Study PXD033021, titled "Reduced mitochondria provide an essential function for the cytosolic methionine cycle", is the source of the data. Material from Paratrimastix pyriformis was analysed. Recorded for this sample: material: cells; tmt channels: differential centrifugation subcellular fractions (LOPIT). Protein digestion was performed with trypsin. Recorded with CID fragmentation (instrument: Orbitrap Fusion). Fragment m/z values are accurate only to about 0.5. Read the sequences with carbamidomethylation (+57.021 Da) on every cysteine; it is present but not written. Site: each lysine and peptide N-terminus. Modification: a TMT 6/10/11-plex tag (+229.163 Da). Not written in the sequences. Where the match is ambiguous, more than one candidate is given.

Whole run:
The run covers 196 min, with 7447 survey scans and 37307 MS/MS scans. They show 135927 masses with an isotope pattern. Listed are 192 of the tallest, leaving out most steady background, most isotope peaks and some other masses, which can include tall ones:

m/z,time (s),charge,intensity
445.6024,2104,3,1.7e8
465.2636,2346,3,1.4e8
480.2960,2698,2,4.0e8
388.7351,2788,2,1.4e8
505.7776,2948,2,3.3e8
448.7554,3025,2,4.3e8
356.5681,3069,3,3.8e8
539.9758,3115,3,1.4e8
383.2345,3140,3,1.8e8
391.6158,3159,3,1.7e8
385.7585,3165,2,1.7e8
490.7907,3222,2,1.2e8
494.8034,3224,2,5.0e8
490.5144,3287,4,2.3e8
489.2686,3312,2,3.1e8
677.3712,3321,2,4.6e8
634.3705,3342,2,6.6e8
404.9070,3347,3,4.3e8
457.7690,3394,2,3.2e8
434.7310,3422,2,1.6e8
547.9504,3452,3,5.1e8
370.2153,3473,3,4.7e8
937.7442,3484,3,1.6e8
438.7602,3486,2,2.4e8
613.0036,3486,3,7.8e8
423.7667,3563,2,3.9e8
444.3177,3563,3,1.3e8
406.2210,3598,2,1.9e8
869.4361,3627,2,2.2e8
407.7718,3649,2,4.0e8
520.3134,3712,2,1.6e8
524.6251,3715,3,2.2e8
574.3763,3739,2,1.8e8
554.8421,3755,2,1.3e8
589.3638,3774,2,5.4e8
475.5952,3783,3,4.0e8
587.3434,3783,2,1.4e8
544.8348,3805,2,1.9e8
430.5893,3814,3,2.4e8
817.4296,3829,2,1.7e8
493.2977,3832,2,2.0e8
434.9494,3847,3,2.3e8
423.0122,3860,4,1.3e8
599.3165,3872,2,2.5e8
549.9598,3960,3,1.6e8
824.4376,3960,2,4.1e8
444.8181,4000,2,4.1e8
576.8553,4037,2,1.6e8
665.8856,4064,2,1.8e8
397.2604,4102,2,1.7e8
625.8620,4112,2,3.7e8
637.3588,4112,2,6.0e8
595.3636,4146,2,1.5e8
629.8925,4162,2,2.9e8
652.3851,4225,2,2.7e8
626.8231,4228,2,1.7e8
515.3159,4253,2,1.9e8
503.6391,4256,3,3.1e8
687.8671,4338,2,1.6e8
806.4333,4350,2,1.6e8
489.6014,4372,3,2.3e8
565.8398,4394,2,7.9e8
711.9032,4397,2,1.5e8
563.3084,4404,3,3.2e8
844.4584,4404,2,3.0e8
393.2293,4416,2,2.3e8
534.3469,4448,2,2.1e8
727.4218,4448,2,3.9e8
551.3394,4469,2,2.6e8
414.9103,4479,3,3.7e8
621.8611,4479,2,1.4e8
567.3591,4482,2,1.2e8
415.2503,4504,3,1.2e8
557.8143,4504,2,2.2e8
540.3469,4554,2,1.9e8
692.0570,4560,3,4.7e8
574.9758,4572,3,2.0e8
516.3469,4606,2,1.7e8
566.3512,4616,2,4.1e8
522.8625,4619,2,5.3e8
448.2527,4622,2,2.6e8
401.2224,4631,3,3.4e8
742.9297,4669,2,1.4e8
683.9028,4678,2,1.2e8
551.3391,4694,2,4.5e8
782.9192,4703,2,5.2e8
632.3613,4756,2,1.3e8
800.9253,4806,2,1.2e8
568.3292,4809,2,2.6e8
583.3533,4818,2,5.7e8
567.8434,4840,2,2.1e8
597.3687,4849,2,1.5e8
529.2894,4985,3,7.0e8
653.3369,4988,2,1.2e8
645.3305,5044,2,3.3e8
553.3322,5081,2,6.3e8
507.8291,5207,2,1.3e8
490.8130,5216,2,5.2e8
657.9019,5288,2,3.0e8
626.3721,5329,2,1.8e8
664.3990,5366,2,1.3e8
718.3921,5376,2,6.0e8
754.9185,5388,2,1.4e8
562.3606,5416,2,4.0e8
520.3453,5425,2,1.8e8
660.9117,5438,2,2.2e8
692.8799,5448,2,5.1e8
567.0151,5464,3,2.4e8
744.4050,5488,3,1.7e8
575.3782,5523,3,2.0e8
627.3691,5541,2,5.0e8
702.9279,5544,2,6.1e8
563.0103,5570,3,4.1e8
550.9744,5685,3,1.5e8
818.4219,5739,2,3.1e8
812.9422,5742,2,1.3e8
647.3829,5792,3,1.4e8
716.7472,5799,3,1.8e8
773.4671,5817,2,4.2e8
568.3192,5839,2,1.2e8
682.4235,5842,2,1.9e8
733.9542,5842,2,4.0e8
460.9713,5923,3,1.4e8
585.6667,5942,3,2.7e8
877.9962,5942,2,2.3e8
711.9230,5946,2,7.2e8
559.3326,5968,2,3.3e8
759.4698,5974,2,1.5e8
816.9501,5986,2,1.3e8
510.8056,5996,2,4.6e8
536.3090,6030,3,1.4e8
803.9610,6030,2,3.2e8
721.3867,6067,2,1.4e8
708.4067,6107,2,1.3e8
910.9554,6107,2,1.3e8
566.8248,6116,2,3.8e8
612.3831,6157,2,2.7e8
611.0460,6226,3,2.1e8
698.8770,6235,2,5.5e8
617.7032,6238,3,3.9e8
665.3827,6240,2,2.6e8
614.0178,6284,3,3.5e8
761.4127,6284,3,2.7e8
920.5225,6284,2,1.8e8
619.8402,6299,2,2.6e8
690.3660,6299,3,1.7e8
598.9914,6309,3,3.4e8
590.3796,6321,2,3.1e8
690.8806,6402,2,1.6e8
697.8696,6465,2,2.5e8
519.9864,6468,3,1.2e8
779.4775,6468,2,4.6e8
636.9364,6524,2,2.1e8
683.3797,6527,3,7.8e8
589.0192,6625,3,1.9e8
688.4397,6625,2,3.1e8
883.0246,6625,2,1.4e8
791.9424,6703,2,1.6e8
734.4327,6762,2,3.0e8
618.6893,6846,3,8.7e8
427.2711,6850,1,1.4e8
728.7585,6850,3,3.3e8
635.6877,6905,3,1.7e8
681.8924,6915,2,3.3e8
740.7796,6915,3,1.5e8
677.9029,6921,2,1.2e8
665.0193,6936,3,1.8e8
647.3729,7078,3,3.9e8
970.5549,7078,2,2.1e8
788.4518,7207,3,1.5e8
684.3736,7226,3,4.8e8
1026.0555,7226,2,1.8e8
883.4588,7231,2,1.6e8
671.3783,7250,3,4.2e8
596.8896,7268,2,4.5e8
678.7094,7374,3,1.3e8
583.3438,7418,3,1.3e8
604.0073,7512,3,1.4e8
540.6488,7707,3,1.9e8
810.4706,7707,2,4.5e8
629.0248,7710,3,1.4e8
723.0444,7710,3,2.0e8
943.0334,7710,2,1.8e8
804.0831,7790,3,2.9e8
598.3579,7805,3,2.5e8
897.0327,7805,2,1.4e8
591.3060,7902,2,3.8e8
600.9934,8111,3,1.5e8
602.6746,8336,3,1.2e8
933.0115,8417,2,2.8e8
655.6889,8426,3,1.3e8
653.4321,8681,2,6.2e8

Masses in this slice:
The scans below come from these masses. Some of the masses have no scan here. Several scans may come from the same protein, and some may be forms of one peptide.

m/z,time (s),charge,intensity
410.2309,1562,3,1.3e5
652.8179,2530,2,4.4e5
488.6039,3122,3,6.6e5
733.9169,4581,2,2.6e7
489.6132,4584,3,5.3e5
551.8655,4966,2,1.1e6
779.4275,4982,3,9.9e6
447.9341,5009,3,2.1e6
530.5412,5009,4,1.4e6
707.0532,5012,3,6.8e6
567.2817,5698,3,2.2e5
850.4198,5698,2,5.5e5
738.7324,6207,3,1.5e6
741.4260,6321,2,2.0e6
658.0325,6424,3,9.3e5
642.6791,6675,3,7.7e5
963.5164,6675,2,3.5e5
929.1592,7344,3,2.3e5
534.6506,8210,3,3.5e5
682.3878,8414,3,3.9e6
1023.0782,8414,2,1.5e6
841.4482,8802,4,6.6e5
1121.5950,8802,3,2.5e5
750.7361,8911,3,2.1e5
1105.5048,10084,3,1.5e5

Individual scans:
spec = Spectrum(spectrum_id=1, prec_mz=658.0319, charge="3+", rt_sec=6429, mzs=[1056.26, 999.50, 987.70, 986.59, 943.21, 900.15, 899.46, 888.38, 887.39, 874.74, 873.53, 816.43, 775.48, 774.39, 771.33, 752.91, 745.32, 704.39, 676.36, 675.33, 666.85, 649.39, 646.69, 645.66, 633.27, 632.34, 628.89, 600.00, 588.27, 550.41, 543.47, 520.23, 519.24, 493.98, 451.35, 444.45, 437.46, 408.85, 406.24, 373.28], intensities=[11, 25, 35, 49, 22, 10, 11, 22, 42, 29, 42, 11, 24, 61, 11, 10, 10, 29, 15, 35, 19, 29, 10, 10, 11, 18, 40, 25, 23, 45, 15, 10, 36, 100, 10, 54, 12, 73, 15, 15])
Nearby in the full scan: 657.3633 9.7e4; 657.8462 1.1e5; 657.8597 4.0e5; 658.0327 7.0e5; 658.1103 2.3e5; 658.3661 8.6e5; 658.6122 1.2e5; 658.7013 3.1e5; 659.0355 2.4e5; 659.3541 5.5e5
Matched peaks:
493.98 → y8++ or b8++
408.85 → b6++
774.39 → y6
986.59 → y8
550.41 → b9++
873.53 → y7
887.39 → b7
987.70 → y8 isotope
675.33 → y5
649.39 → b11++
600.00 → b10++
775.48 → y6 isotope
588.27 → y4
888.38 → b7 isotope
676.36 → y5 isotope
543.47 → y9++
373.28 → b5++
437.46 → y7++
899.46 → b15++
816.43 → b6
745.32 → b5
451.35 → y3
752.91 → b13-NH3++ or b13-H2O++
Leading candidate: ATNDNAAVLVVSHYLR, 99%
From: 26S proteasome non-ATPase regulatory subunit 7 B (PAPYR_5107, A0ABQ8UIJ9)

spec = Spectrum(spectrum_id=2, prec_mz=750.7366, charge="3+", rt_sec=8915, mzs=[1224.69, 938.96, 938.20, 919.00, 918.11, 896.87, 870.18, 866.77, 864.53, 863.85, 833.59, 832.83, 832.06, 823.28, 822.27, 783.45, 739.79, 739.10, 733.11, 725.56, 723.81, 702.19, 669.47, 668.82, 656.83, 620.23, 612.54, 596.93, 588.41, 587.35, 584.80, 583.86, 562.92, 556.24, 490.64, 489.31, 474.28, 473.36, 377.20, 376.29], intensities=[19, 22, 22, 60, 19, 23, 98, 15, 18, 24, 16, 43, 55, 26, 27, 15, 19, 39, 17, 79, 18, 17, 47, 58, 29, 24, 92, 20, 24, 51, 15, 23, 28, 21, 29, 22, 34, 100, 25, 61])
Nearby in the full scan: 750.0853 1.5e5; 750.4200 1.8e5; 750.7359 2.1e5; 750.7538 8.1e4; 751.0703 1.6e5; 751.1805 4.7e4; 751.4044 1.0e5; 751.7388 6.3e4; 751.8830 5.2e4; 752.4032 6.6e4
Matched peaks:
473.36 → y2
612.54 → b8++
725.56 → b10++
376.29 → y1
668.82 → b9++
587.35 → y3
474.28 → y2 isotope
562.92 → b7++
588.41 → y3 isotope
938.20 → b14++
Leading candidate: M(ox)CDDPIFVIIDVNPK, 90%
From: 26S proteasome non-ATPase regulatory subunit 7 B (PAPYR_5107, A0ABQ8UIJ9)

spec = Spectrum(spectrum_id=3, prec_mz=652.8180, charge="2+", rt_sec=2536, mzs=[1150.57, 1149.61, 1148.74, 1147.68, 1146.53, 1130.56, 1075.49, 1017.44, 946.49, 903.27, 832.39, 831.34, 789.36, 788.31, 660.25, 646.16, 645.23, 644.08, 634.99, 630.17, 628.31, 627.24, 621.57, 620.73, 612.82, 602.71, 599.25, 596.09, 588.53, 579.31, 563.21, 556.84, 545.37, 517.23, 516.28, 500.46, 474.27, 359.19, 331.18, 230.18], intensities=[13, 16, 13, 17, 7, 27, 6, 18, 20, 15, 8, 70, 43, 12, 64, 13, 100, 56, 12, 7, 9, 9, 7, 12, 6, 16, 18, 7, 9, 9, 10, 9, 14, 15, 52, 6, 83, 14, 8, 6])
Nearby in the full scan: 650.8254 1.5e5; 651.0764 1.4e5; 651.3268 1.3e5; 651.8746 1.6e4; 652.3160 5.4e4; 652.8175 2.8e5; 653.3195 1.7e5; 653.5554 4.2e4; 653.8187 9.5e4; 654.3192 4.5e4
Matched peaks:
645.23 → y5
474.27 → b2
831.34 → y7
660.25 → b4
644.08 → precursor-H2O++
516.28 → y4
789.36 → b5
1130.56 → b8
946.49 → y8
1017.44 → b7
903.27 → b6
359.19 → b1
545.37 → b3
646.16 → y5 isotope
627.24 → y5-H2O
331.18 → a1
832.39 → y7 isotope
Leading candidate: EDADENNLR, 99%
From: Importin subunit beta-1 (PAPYR_1451, A0ABQ8USY4)

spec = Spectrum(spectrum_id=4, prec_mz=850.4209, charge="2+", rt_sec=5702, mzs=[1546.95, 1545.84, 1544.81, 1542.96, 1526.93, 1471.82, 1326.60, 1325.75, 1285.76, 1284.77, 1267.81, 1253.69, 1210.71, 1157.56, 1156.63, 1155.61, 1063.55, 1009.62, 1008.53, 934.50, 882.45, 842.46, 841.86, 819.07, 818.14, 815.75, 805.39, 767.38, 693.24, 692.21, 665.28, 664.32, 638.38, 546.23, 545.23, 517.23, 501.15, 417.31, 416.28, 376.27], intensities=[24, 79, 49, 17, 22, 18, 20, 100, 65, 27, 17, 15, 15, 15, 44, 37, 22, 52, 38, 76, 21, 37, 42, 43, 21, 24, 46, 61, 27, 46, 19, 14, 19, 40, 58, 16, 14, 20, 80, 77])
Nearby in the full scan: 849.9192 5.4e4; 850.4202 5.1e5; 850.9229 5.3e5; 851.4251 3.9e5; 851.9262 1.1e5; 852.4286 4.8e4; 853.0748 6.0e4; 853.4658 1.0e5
Matched peaks:
416.28 → b2
545.23 → b3
841.86 → precursor-H2O++
1008.53 → y8
1155.61 → y9
1284.77 → y10
417.31 → b2 isotope
665.28 → y5-NH3
517.23 → a3
664.32 → y5-H2O or a4
Leading candidate: ADEFPTQAYICR, 90%
From: 26S proteasome non-ATPase regulatory subunit 7 B (PAPYR_5107, A0ABQ8UIJ9)

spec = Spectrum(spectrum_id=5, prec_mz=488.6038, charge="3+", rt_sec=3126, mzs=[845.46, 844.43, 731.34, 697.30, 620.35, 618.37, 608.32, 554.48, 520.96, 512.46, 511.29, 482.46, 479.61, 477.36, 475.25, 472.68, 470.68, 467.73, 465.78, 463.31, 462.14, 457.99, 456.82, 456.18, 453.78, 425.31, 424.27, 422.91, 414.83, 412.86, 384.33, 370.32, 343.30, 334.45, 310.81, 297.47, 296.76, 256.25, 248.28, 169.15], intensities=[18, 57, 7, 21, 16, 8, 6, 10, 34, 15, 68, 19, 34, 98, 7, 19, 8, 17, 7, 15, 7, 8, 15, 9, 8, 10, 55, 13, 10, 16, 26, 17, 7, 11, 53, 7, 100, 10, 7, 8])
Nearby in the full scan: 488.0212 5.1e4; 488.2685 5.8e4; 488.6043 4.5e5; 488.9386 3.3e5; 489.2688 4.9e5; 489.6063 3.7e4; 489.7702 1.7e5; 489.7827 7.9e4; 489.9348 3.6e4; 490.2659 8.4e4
Matched peaks:
477.36 → b7++
511.29 → y5
844.43 → y8
424.27 → b2
310.81 → b4++
520.96 → y10++
384.33 → b5++
697.30 → y7
472.68 → y9++
845.46 → y8 isotope
412.86 → b6++
620.35 → b4
463.31 → y9-H2O++
512.46 → y5 isotope
422.91 → y8++
256.25 → y5++
425.31 → b2 isotope
343.30 → y3
Leading candidate: GHPVFGEPAPAR, 99%
From: NAD-dependent protein deacetylase sirtuin-2 (PAPYR_8209, A0ABQ8UDP1)

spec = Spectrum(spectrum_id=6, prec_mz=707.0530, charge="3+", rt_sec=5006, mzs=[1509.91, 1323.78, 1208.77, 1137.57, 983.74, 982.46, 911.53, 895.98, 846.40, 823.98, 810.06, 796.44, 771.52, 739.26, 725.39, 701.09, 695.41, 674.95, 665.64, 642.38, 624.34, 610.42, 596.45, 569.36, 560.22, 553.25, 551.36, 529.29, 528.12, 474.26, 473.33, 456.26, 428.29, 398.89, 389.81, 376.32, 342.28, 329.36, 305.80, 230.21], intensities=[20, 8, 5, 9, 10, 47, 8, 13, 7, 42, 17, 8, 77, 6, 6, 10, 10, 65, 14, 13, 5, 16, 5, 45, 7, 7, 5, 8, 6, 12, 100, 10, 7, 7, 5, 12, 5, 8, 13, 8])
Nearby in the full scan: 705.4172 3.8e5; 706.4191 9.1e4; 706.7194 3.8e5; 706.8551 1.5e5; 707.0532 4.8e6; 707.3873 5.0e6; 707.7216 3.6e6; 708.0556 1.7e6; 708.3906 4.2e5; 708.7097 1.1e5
Matched peaks:
473.33 → y2
771.52 → b5
674.95 → y10++
982.46 → b7
569.36 → y8++
823.98 → b13++
1509.91 → b12
610.42 → y3
305.80 → y3++
642.38 → b4
895.98 → y14++
376.32 → y1
474.26 → y2 isotope
456.26 → y6++ or y2-NH3
701.09 → precursor-H2O+++
1137.57 → y8
796.44 → y5
329.36 → b1
1323.78 → b10
911.53 → y6
529.29 → b3
428.29 → b2
846.40 → y13++
398.89 → y5++
739.26 → y11++
725.39 → y4
1208.77 → b9
Leading candidate: VVTLEPNPEDADHPK, 99%
From: RanBD1 domain-containing protein (PAPYR_7773, A0ABQ8UEI1)

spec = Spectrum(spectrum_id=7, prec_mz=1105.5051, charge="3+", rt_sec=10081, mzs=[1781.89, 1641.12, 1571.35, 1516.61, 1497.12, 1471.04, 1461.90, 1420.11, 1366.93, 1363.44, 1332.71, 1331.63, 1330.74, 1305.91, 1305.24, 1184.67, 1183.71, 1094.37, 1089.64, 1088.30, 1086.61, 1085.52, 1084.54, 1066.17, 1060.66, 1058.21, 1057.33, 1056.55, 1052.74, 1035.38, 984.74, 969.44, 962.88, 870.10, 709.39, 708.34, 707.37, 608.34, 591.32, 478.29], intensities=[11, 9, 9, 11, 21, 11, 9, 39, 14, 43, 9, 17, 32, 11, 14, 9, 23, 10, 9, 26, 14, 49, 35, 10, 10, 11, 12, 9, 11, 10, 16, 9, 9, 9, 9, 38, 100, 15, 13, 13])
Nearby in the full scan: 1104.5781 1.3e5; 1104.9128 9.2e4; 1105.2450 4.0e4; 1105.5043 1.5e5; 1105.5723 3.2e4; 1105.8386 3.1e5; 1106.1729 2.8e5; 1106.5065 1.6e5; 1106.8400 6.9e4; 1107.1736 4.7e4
Matched peaks:
707.37 → b4
708.34 → b4 isotope
1084.54 → y9
1330.74 → y11
1183.71 → y10
1331.63 → y11 isotope
608.34 → b3
591.32 → y5
478.29 → y4
969.44 → y8
1184.67 → y10 isotope
Leading candidate: CFAVPFEENDDGSTWFVDTNYITAMR, 90%
From: 26S proteasome non-ATPase regulatory subunit 7 B (PAPYR_5107, A0ABQ8UIJ9)

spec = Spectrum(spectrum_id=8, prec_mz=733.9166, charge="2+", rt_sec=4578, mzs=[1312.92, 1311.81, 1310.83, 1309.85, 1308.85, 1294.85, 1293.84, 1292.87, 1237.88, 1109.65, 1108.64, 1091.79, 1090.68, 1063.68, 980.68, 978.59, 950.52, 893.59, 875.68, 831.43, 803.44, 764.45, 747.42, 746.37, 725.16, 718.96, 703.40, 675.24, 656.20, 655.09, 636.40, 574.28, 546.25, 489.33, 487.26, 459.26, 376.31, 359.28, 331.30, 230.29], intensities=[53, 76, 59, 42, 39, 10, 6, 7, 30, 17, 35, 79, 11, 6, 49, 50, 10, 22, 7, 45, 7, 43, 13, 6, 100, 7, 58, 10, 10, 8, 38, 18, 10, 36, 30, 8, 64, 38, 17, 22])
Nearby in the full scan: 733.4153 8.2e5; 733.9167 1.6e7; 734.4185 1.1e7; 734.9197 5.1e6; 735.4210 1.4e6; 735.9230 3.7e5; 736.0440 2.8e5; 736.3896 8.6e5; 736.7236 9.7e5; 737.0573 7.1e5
Matched peaks:
725.16 → precursor-H2O++
376.31 → y1
703.40 → b4
978.59 → b6
980.68 → y6
831.43 → b5
764.45 → y4
359.28 → b1
636.40 → y3
489.33 → y2
1108.64 → y7
487.26 → b2
893.59 → y5
574.28 → b3
1109.65 → y7 isotope
331.30 → a1
747.42 → y4-NH3
1090.68 → y7-H2O
950.52 → a6
546.25 → a3
459.26 → a2
803.44 → a5
875.68 → y5-H2O
1063.68 → a7
746.37 → y4-H2O
Leading candidate: EQSEQFLK, 99%
From: Importin subunit beta-1 (PAPYR_1451, A0ABQ8USY4)

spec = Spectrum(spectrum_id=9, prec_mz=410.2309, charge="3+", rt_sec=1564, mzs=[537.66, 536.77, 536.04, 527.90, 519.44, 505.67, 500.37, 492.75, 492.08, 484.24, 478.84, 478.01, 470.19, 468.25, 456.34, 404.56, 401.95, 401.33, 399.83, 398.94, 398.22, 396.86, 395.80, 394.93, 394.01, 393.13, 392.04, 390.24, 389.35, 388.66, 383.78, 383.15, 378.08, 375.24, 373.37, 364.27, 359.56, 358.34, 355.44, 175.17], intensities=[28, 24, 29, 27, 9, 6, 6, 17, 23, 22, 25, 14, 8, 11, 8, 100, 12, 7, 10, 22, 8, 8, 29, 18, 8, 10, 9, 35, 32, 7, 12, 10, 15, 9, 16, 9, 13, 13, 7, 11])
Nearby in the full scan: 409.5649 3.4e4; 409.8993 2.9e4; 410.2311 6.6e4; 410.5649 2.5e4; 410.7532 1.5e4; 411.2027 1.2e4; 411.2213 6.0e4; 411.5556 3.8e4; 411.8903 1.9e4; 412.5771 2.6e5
Matched peaks:
404.56 → precursor-H2O+++
527.90 → b7++
484.24 → y4
358.34 → a1
175.17 → y1
383.15 → y3
Leading candidate: RVMETHAR, 50%
From: Replication factor C subunit 4 (PAPYR_287, A0ABQ8UX50), if the peptide is right

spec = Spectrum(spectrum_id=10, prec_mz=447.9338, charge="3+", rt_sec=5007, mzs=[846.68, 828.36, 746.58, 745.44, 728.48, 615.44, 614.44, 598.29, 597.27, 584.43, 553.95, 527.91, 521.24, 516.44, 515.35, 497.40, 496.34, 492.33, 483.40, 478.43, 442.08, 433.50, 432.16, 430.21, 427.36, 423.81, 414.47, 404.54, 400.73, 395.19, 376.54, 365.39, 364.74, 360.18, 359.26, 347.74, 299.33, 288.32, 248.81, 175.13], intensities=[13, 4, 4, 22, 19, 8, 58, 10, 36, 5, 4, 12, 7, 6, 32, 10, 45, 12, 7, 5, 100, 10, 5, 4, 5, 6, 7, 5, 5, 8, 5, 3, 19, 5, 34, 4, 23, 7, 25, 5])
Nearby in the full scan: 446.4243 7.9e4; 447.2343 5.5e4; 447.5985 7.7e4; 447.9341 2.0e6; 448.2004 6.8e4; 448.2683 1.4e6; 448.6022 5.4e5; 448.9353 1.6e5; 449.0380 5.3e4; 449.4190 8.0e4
Matched peaks:
442.08 → precursor-H2O+++
614.44 → b4
496.34 → y4
597.27 → y5
359.26 → y3
515.35 → b3
248.81 → y4++
299.33 → y5++
745.44 → b5
364.74 → y6++
728.48 → y6
846.68 → b6
527.91 → b8++
492.33 → b7++
598.29 → y5 isotope
615.44 → b4 isotope
414.47 → y7++
483.40 → b7-H2O++
288.32 → y2
516.44 → b3 isotope
423.81 → b6++
584.43 → b9++
360.18 → y3 isotope
175.13 → y1
746.58 → b5 isotope
Leading candidate: LTAVMTHALR, 99%
From: DNA-directed RNA polymerase I subunit RPA49 (PAPYR_5341, A0ABQ8UHY2)

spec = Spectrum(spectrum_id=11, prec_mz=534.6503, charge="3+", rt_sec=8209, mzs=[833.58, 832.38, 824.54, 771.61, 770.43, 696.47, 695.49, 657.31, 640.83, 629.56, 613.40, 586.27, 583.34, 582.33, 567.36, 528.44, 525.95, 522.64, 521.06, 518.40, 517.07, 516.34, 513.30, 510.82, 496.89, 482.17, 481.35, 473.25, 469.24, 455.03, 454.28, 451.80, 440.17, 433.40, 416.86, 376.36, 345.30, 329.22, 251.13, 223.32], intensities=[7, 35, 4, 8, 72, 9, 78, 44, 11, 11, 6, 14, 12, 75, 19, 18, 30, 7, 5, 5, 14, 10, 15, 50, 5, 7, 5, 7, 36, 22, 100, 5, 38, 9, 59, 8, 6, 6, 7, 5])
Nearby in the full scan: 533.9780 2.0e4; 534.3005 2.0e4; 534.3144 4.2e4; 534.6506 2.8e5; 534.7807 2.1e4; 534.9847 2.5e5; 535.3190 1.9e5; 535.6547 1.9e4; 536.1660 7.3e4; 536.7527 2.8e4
Matched peaks:
454.28 → b6++
695.49 → y5
582.33 → y4
770.43 → b5
416.86 → y6++
510.82 → b7++
657.31 → b4
469.24 → y3
832.38 → y6
567.36 → b8++
586.27 → b3
583.34 → y4 isotope
640.83 → b9++
629.56 → y10++
696.47 → y5 isotope
771.61 → b5 isotope
473.25 → y7++
833.58 → y6 isotope
345.30 → b1
Leading candidate: DLQALHILFFR, 99%
From: Nuclear cap-binding protein subunit 1 (PAPYR_10227, A0ABQ8U6I2)

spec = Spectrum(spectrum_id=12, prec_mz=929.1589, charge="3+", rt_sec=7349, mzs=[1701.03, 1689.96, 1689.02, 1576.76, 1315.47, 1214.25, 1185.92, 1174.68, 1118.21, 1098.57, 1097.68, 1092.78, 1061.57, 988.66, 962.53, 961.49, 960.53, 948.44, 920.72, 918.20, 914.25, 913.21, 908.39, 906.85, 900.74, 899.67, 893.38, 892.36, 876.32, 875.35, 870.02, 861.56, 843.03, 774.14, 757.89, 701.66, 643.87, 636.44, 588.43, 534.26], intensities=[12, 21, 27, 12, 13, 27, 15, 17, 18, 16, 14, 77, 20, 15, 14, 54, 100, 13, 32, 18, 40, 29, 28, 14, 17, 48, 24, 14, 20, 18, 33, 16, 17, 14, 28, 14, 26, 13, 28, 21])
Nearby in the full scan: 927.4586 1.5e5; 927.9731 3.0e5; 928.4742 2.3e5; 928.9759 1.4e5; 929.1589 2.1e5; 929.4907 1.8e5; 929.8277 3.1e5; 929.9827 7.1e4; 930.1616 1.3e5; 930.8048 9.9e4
Matched peaks:
960.53 → y7
961.49 → y7 isotope
899.67 → y14++
588.43 → b4
1689.02 → b13
643.87 → b10++
1689.96 → b13 isotope
534.26 → y3
875.35 → b6
988.66 → b7
774.14 → b5
1097.68 → y8
Leading candidate: DTAAWTIGQICELHPESIGTK, 90%
From: Importin subunit beta-1 (PAPYR_1451, A0ABQ8USY4)

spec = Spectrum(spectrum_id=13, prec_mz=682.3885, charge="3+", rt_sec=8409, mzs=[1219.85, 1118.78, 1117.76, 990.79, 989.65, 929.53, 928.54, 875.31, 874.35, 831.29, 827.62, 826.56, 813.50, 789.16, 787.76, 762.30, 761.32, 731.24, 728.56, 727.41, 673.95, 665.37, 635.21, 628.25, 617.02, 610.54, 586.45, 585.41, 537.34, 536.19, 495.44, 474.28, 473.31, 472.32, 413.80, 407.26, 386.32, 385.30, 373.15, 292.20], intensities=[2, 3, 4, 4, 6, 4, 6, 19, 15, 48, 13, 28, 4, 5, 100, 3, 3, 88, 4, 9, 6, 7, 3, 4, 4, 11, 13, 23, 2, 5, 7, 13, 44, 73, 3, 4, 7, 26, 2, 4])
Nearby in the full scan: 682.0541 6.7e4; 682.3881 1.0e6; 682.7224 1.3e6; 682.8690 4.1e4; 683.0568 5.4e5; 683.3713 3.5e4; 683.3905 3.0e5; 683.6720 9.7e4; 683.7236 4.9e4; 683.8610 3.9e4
Matched peaks:
787.76 → b12++
731.24 → b11++
472.32 → y4
831.29 → b13++
826.56 → b6
385.30 → y3
585.41 → y5
827.62 → b6 isotope
610.54 → y10++
727.41 → b5
386.32 → y3 isotope
989.65 → b7
928.54 → y8
990.79 → b7 isotope
617.02 → b9++
728.56 → b5 isotope
407.26 → y7++
1117.76 → b8
813.50 → y7
1118.78 → b8 isotope
Leading candidate: VLADVVYQDEVISPLR, 99%
From: Replication factor C subunit 4 (PAPYR_287, A0ABQ8UX50)

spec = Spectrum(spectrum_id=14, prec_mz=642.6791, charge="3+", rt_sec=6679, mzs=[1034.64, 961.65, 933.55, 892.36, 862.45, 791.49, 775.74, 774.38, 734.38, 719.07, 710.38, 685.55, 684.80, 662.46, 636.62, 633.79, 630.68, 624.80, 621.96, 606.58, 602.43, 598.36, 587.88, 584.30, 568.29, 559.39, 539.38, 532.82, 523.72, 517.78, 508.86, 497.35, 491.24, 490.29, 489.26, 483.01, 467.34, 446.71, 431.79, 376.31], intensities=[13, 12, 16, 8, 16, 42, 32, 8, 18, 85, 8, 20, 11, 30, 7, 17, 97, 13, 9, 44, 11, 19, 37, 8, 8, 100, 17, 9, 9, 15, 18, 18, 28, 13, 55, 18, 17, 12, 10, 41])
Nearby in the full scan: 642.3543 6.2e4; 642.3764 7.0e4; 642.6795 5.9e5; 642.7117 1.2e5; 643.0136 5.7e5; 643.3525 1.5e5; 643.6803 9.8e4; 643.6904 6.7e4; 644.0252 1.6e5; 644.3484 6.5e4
Matched peaks:
559.39 → b9-H2O++
606.58 → y3
791.49 → y5
376.31 → y1
587.88 → b10-H2O++
775.74 → b13++
491.24 → y2
734.38 → y4
497.35 → y7++
508.86 → b8-H2O++
467.34 → b7++
862.45 → b6
933.55 → b7
517.78 → b8++
1034.64 → b8
446.71 → y6++
532.82 → y8++
774.38 → y5-NH3
568.29 → b9++
892.36 → y6
636.62 → precursor-H2O+++
Leading candidate: LSDFGLATTGQDDK, 99%
From: non-specific serine/threonine protein kinase (PAPYR_3971, A0ABQ8UL25)

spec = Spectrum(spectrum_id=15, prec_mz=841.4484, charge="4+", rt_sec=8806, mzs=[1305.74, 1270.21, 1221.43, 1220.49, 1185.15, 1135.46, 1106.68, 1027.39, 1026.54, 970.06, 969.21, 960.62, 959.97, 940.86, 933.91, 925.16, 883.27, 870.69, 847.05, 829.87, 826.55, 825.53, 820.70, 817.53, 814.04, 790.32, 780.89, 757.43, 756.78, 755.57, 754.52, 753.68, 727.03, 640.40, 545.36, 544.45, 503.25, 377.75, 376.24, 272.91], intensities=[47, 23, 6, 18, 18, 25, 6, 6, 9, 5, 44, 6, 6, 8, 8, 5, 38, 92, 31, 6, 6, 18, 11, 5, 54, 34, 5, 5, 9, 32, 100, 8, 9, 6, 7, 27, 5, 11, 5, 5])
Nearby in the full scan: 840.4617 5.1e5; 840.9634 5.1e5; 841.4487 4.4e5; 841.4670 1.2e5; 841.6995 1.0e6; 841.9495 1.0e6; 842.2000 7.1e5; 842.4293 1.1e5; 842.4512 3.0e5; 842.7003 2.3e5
Matched peaks:
754.52 → y5 or b5
870.69 → y23+++
969.21 → b16++
883.27 → b14++
544.45 → y3
1135.46 → b19++
825.53 → y6
1220.49 → b21++
377.75 → y5++ or b5++
1026.54 → b17++
933.91 → b15++
545.36 → y3 isotope
959.97 → b16-H2O++
826.55 → y6 isotope
640.40 → y4-NH3
1106.68 → b18++
817.53 → b13++
272.91 → y3++
376.24 → y1
Leading candidate: LPQADQMDLLAHAMTADCGVAVAPLPAK, 90%
From: RanBD1 domain-containing protein (PAPYR_7773, A0ABQ8UEI1)

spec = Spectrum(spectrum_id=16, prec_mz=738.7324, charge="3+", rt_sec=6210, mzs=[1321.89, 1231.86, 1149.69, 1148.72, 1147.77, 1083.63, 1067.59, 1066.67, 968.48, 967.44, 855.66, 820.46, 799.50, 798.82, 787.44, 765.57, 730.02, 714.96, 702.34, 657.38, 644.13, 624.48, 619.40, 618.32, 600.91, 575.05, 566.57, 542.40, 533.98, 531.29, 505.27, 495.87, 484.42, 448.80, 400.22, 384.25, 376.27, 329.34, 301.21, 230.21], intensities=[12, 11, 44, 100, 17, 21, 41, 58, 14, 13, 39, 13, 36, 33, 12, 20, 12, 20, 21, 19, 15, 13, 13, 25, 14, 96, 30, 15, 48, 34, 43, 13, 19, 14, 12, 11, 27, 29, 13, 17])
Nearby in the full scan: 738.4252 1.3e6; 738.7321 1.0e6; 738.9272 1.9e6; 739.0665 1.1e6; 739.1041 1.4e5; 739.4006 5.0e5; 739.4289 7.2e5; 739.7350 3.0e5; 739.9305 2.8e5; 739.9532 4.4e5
Matched peaks:
1148.72 → y8
575.05 → y8++
1066.67 → b8
533.98 → b8++
1149.69 → y8 isotope
505.27 → y2
1067.59 → b8 isotope
855.66 → b14++
799.50 → b5
798.82 → b13++
376.27 → y1
618.32 → y3
702.34 → b4
765.57 → y4
484.42 → b7++
448.80 → b6++
624.48 → y9++
967.44 → b7
619.40 → y3 isotope
1321.89 → b11
400.22 → b5++
Leading candidate: ENNDPPAVPSAQFIEK, 99%
From: Importin subunit beta-1 (PAPYR_1451, A0ABQ8USY4)

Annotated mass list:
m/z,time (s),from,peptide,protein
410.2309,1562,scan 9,RVMETHAR (uncertain),"Replication factor C subunit 4 (A0ABQ8UX50), if the peptide is right"
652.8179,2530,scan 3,EDADENNLR,Importin subunit beta-1 (A0ABQ8USY4)
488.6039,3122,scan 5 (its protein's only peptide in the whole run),GHPVFGEPAPAR,NAD-dependent protein deacetylase sirtuin-2 (A0ABQ8UDP1) (rests on one peptide)
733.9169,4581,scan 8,EQSEQFLK,Importin subunit beta-1 (A0ABQ8USY4)
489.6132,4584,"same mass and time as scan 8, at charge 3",EQSEQFLK,Importin subunit beta-1 (A0ABQ8USY4)
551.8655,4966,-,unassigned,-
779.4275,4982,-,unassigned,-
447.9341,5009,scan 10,LTAVMTHALR,DNA-directed RNA polymerase I subunit RPA49 (A0ABQ8UHY2)
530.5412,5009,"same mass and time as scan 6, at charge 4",VVTLEPNPEDADHPK,RanBD1 domain-containing protein (A0ABQ8UEI1)
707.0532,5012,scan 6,VVTLEPNPEDADHPK,RanBD1 domain-containing protein (A0ABQ8UEI1)
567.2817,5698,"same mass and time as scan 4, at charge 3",ADEFPTQAYICR,26S proteasome non-ATPase regulatory subunit 7 B (A0ABQ8UIJ9)
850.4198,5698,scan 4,ADEFPTQAYICR,26S proteasome non-ATPase regulatory subunit 7 B (A0ABQ8UIJ9)
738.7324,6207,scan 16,ENNDPPAVPSAQFIEK,Importin subunit beta-1 (A0ABQ8USY4)
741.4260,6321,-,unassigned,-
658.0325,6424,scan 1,ATNDNAAVLVVSHYLR,26S proteasome non-ATPase regulatory subunit 7 B (A0ABQ8UIJ9)
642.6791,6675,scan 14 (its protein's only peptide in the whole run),LSDFGLATTGQDDK,non-specific serine/threonine protein kinase (A0ABQ8UL25) (rests on one peptide)
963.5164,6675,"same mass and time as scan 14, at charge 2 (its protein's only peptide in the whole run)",LSDFGLATTGQDDK,non-specific serine/threonine protein kinase (A0ABQ8UL25) (rests on one peptide)
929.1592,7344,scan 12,DTAAWTIGQICELHPESIGTK,Importin subunit beta-1 (A0ABQ8USY4)
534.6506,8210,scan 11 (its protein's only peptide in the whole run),DLQALHILFFR,Nuclear cap-binding protein subunit 1 (A0ABQ8U6I2) (rests on one peptide)
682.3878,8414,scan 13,VLADVVYQDEVISPLR,Replication factor C subunit 4 (A0ABQ8UX50)
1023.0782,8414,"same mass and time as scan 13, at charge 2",VLADVVYQDEVISPLR,Replication factor C subunit 4 (A0ABQ8UX50)
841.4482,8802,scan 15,LPQADQMDLLAHAMTADCGVAVAPLPAK,RanBD1 domain-containing protein (A0ABQ8UEI1)
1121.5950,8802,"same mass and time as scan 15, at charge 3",LPQADQMDLLAHAMTADCGVAVAPLPAK,RanBD1 domain-containing protein (A0ABQ8UEI1)
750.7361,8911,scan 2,M(ox)CDDPIFVIIDVNPK,26S proteasome non-ATPase regulatory subunit 7 B (A0ABQ8UIJ9)
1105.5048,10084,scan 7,CFAVPFEENDDGSTWFVDTNYITAMR,26S proteasome non-ATPase regulatory subunit 7 B (A0ABQ8UIJ9)

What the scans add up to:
- Scans 1, 2, 4 and 7: 4 peptides of 26S proteasome non-ATPase regulatory subunit 7 B (PAPYR_5107, A0ABQ8UIJ9). These scans cover residues 79-104, 140-166 and 277-292 of its 377 residues.
- Scans 3, 8, 12 and 16: 4 peptides of Importin subunit beta-1 (PAPYR_1451, A0ABQ8USY4). These scans cover residues 18-25, 303-318, 428-448 and 512-520 of its 856 residues.
- Scans 6 and 15: 2 peptides of RanBD1 domain-containing protein (PAPYR_7773, A0ABQ8UEI1). These scans cover residues 423-437 and 445-472 of its 474 residues.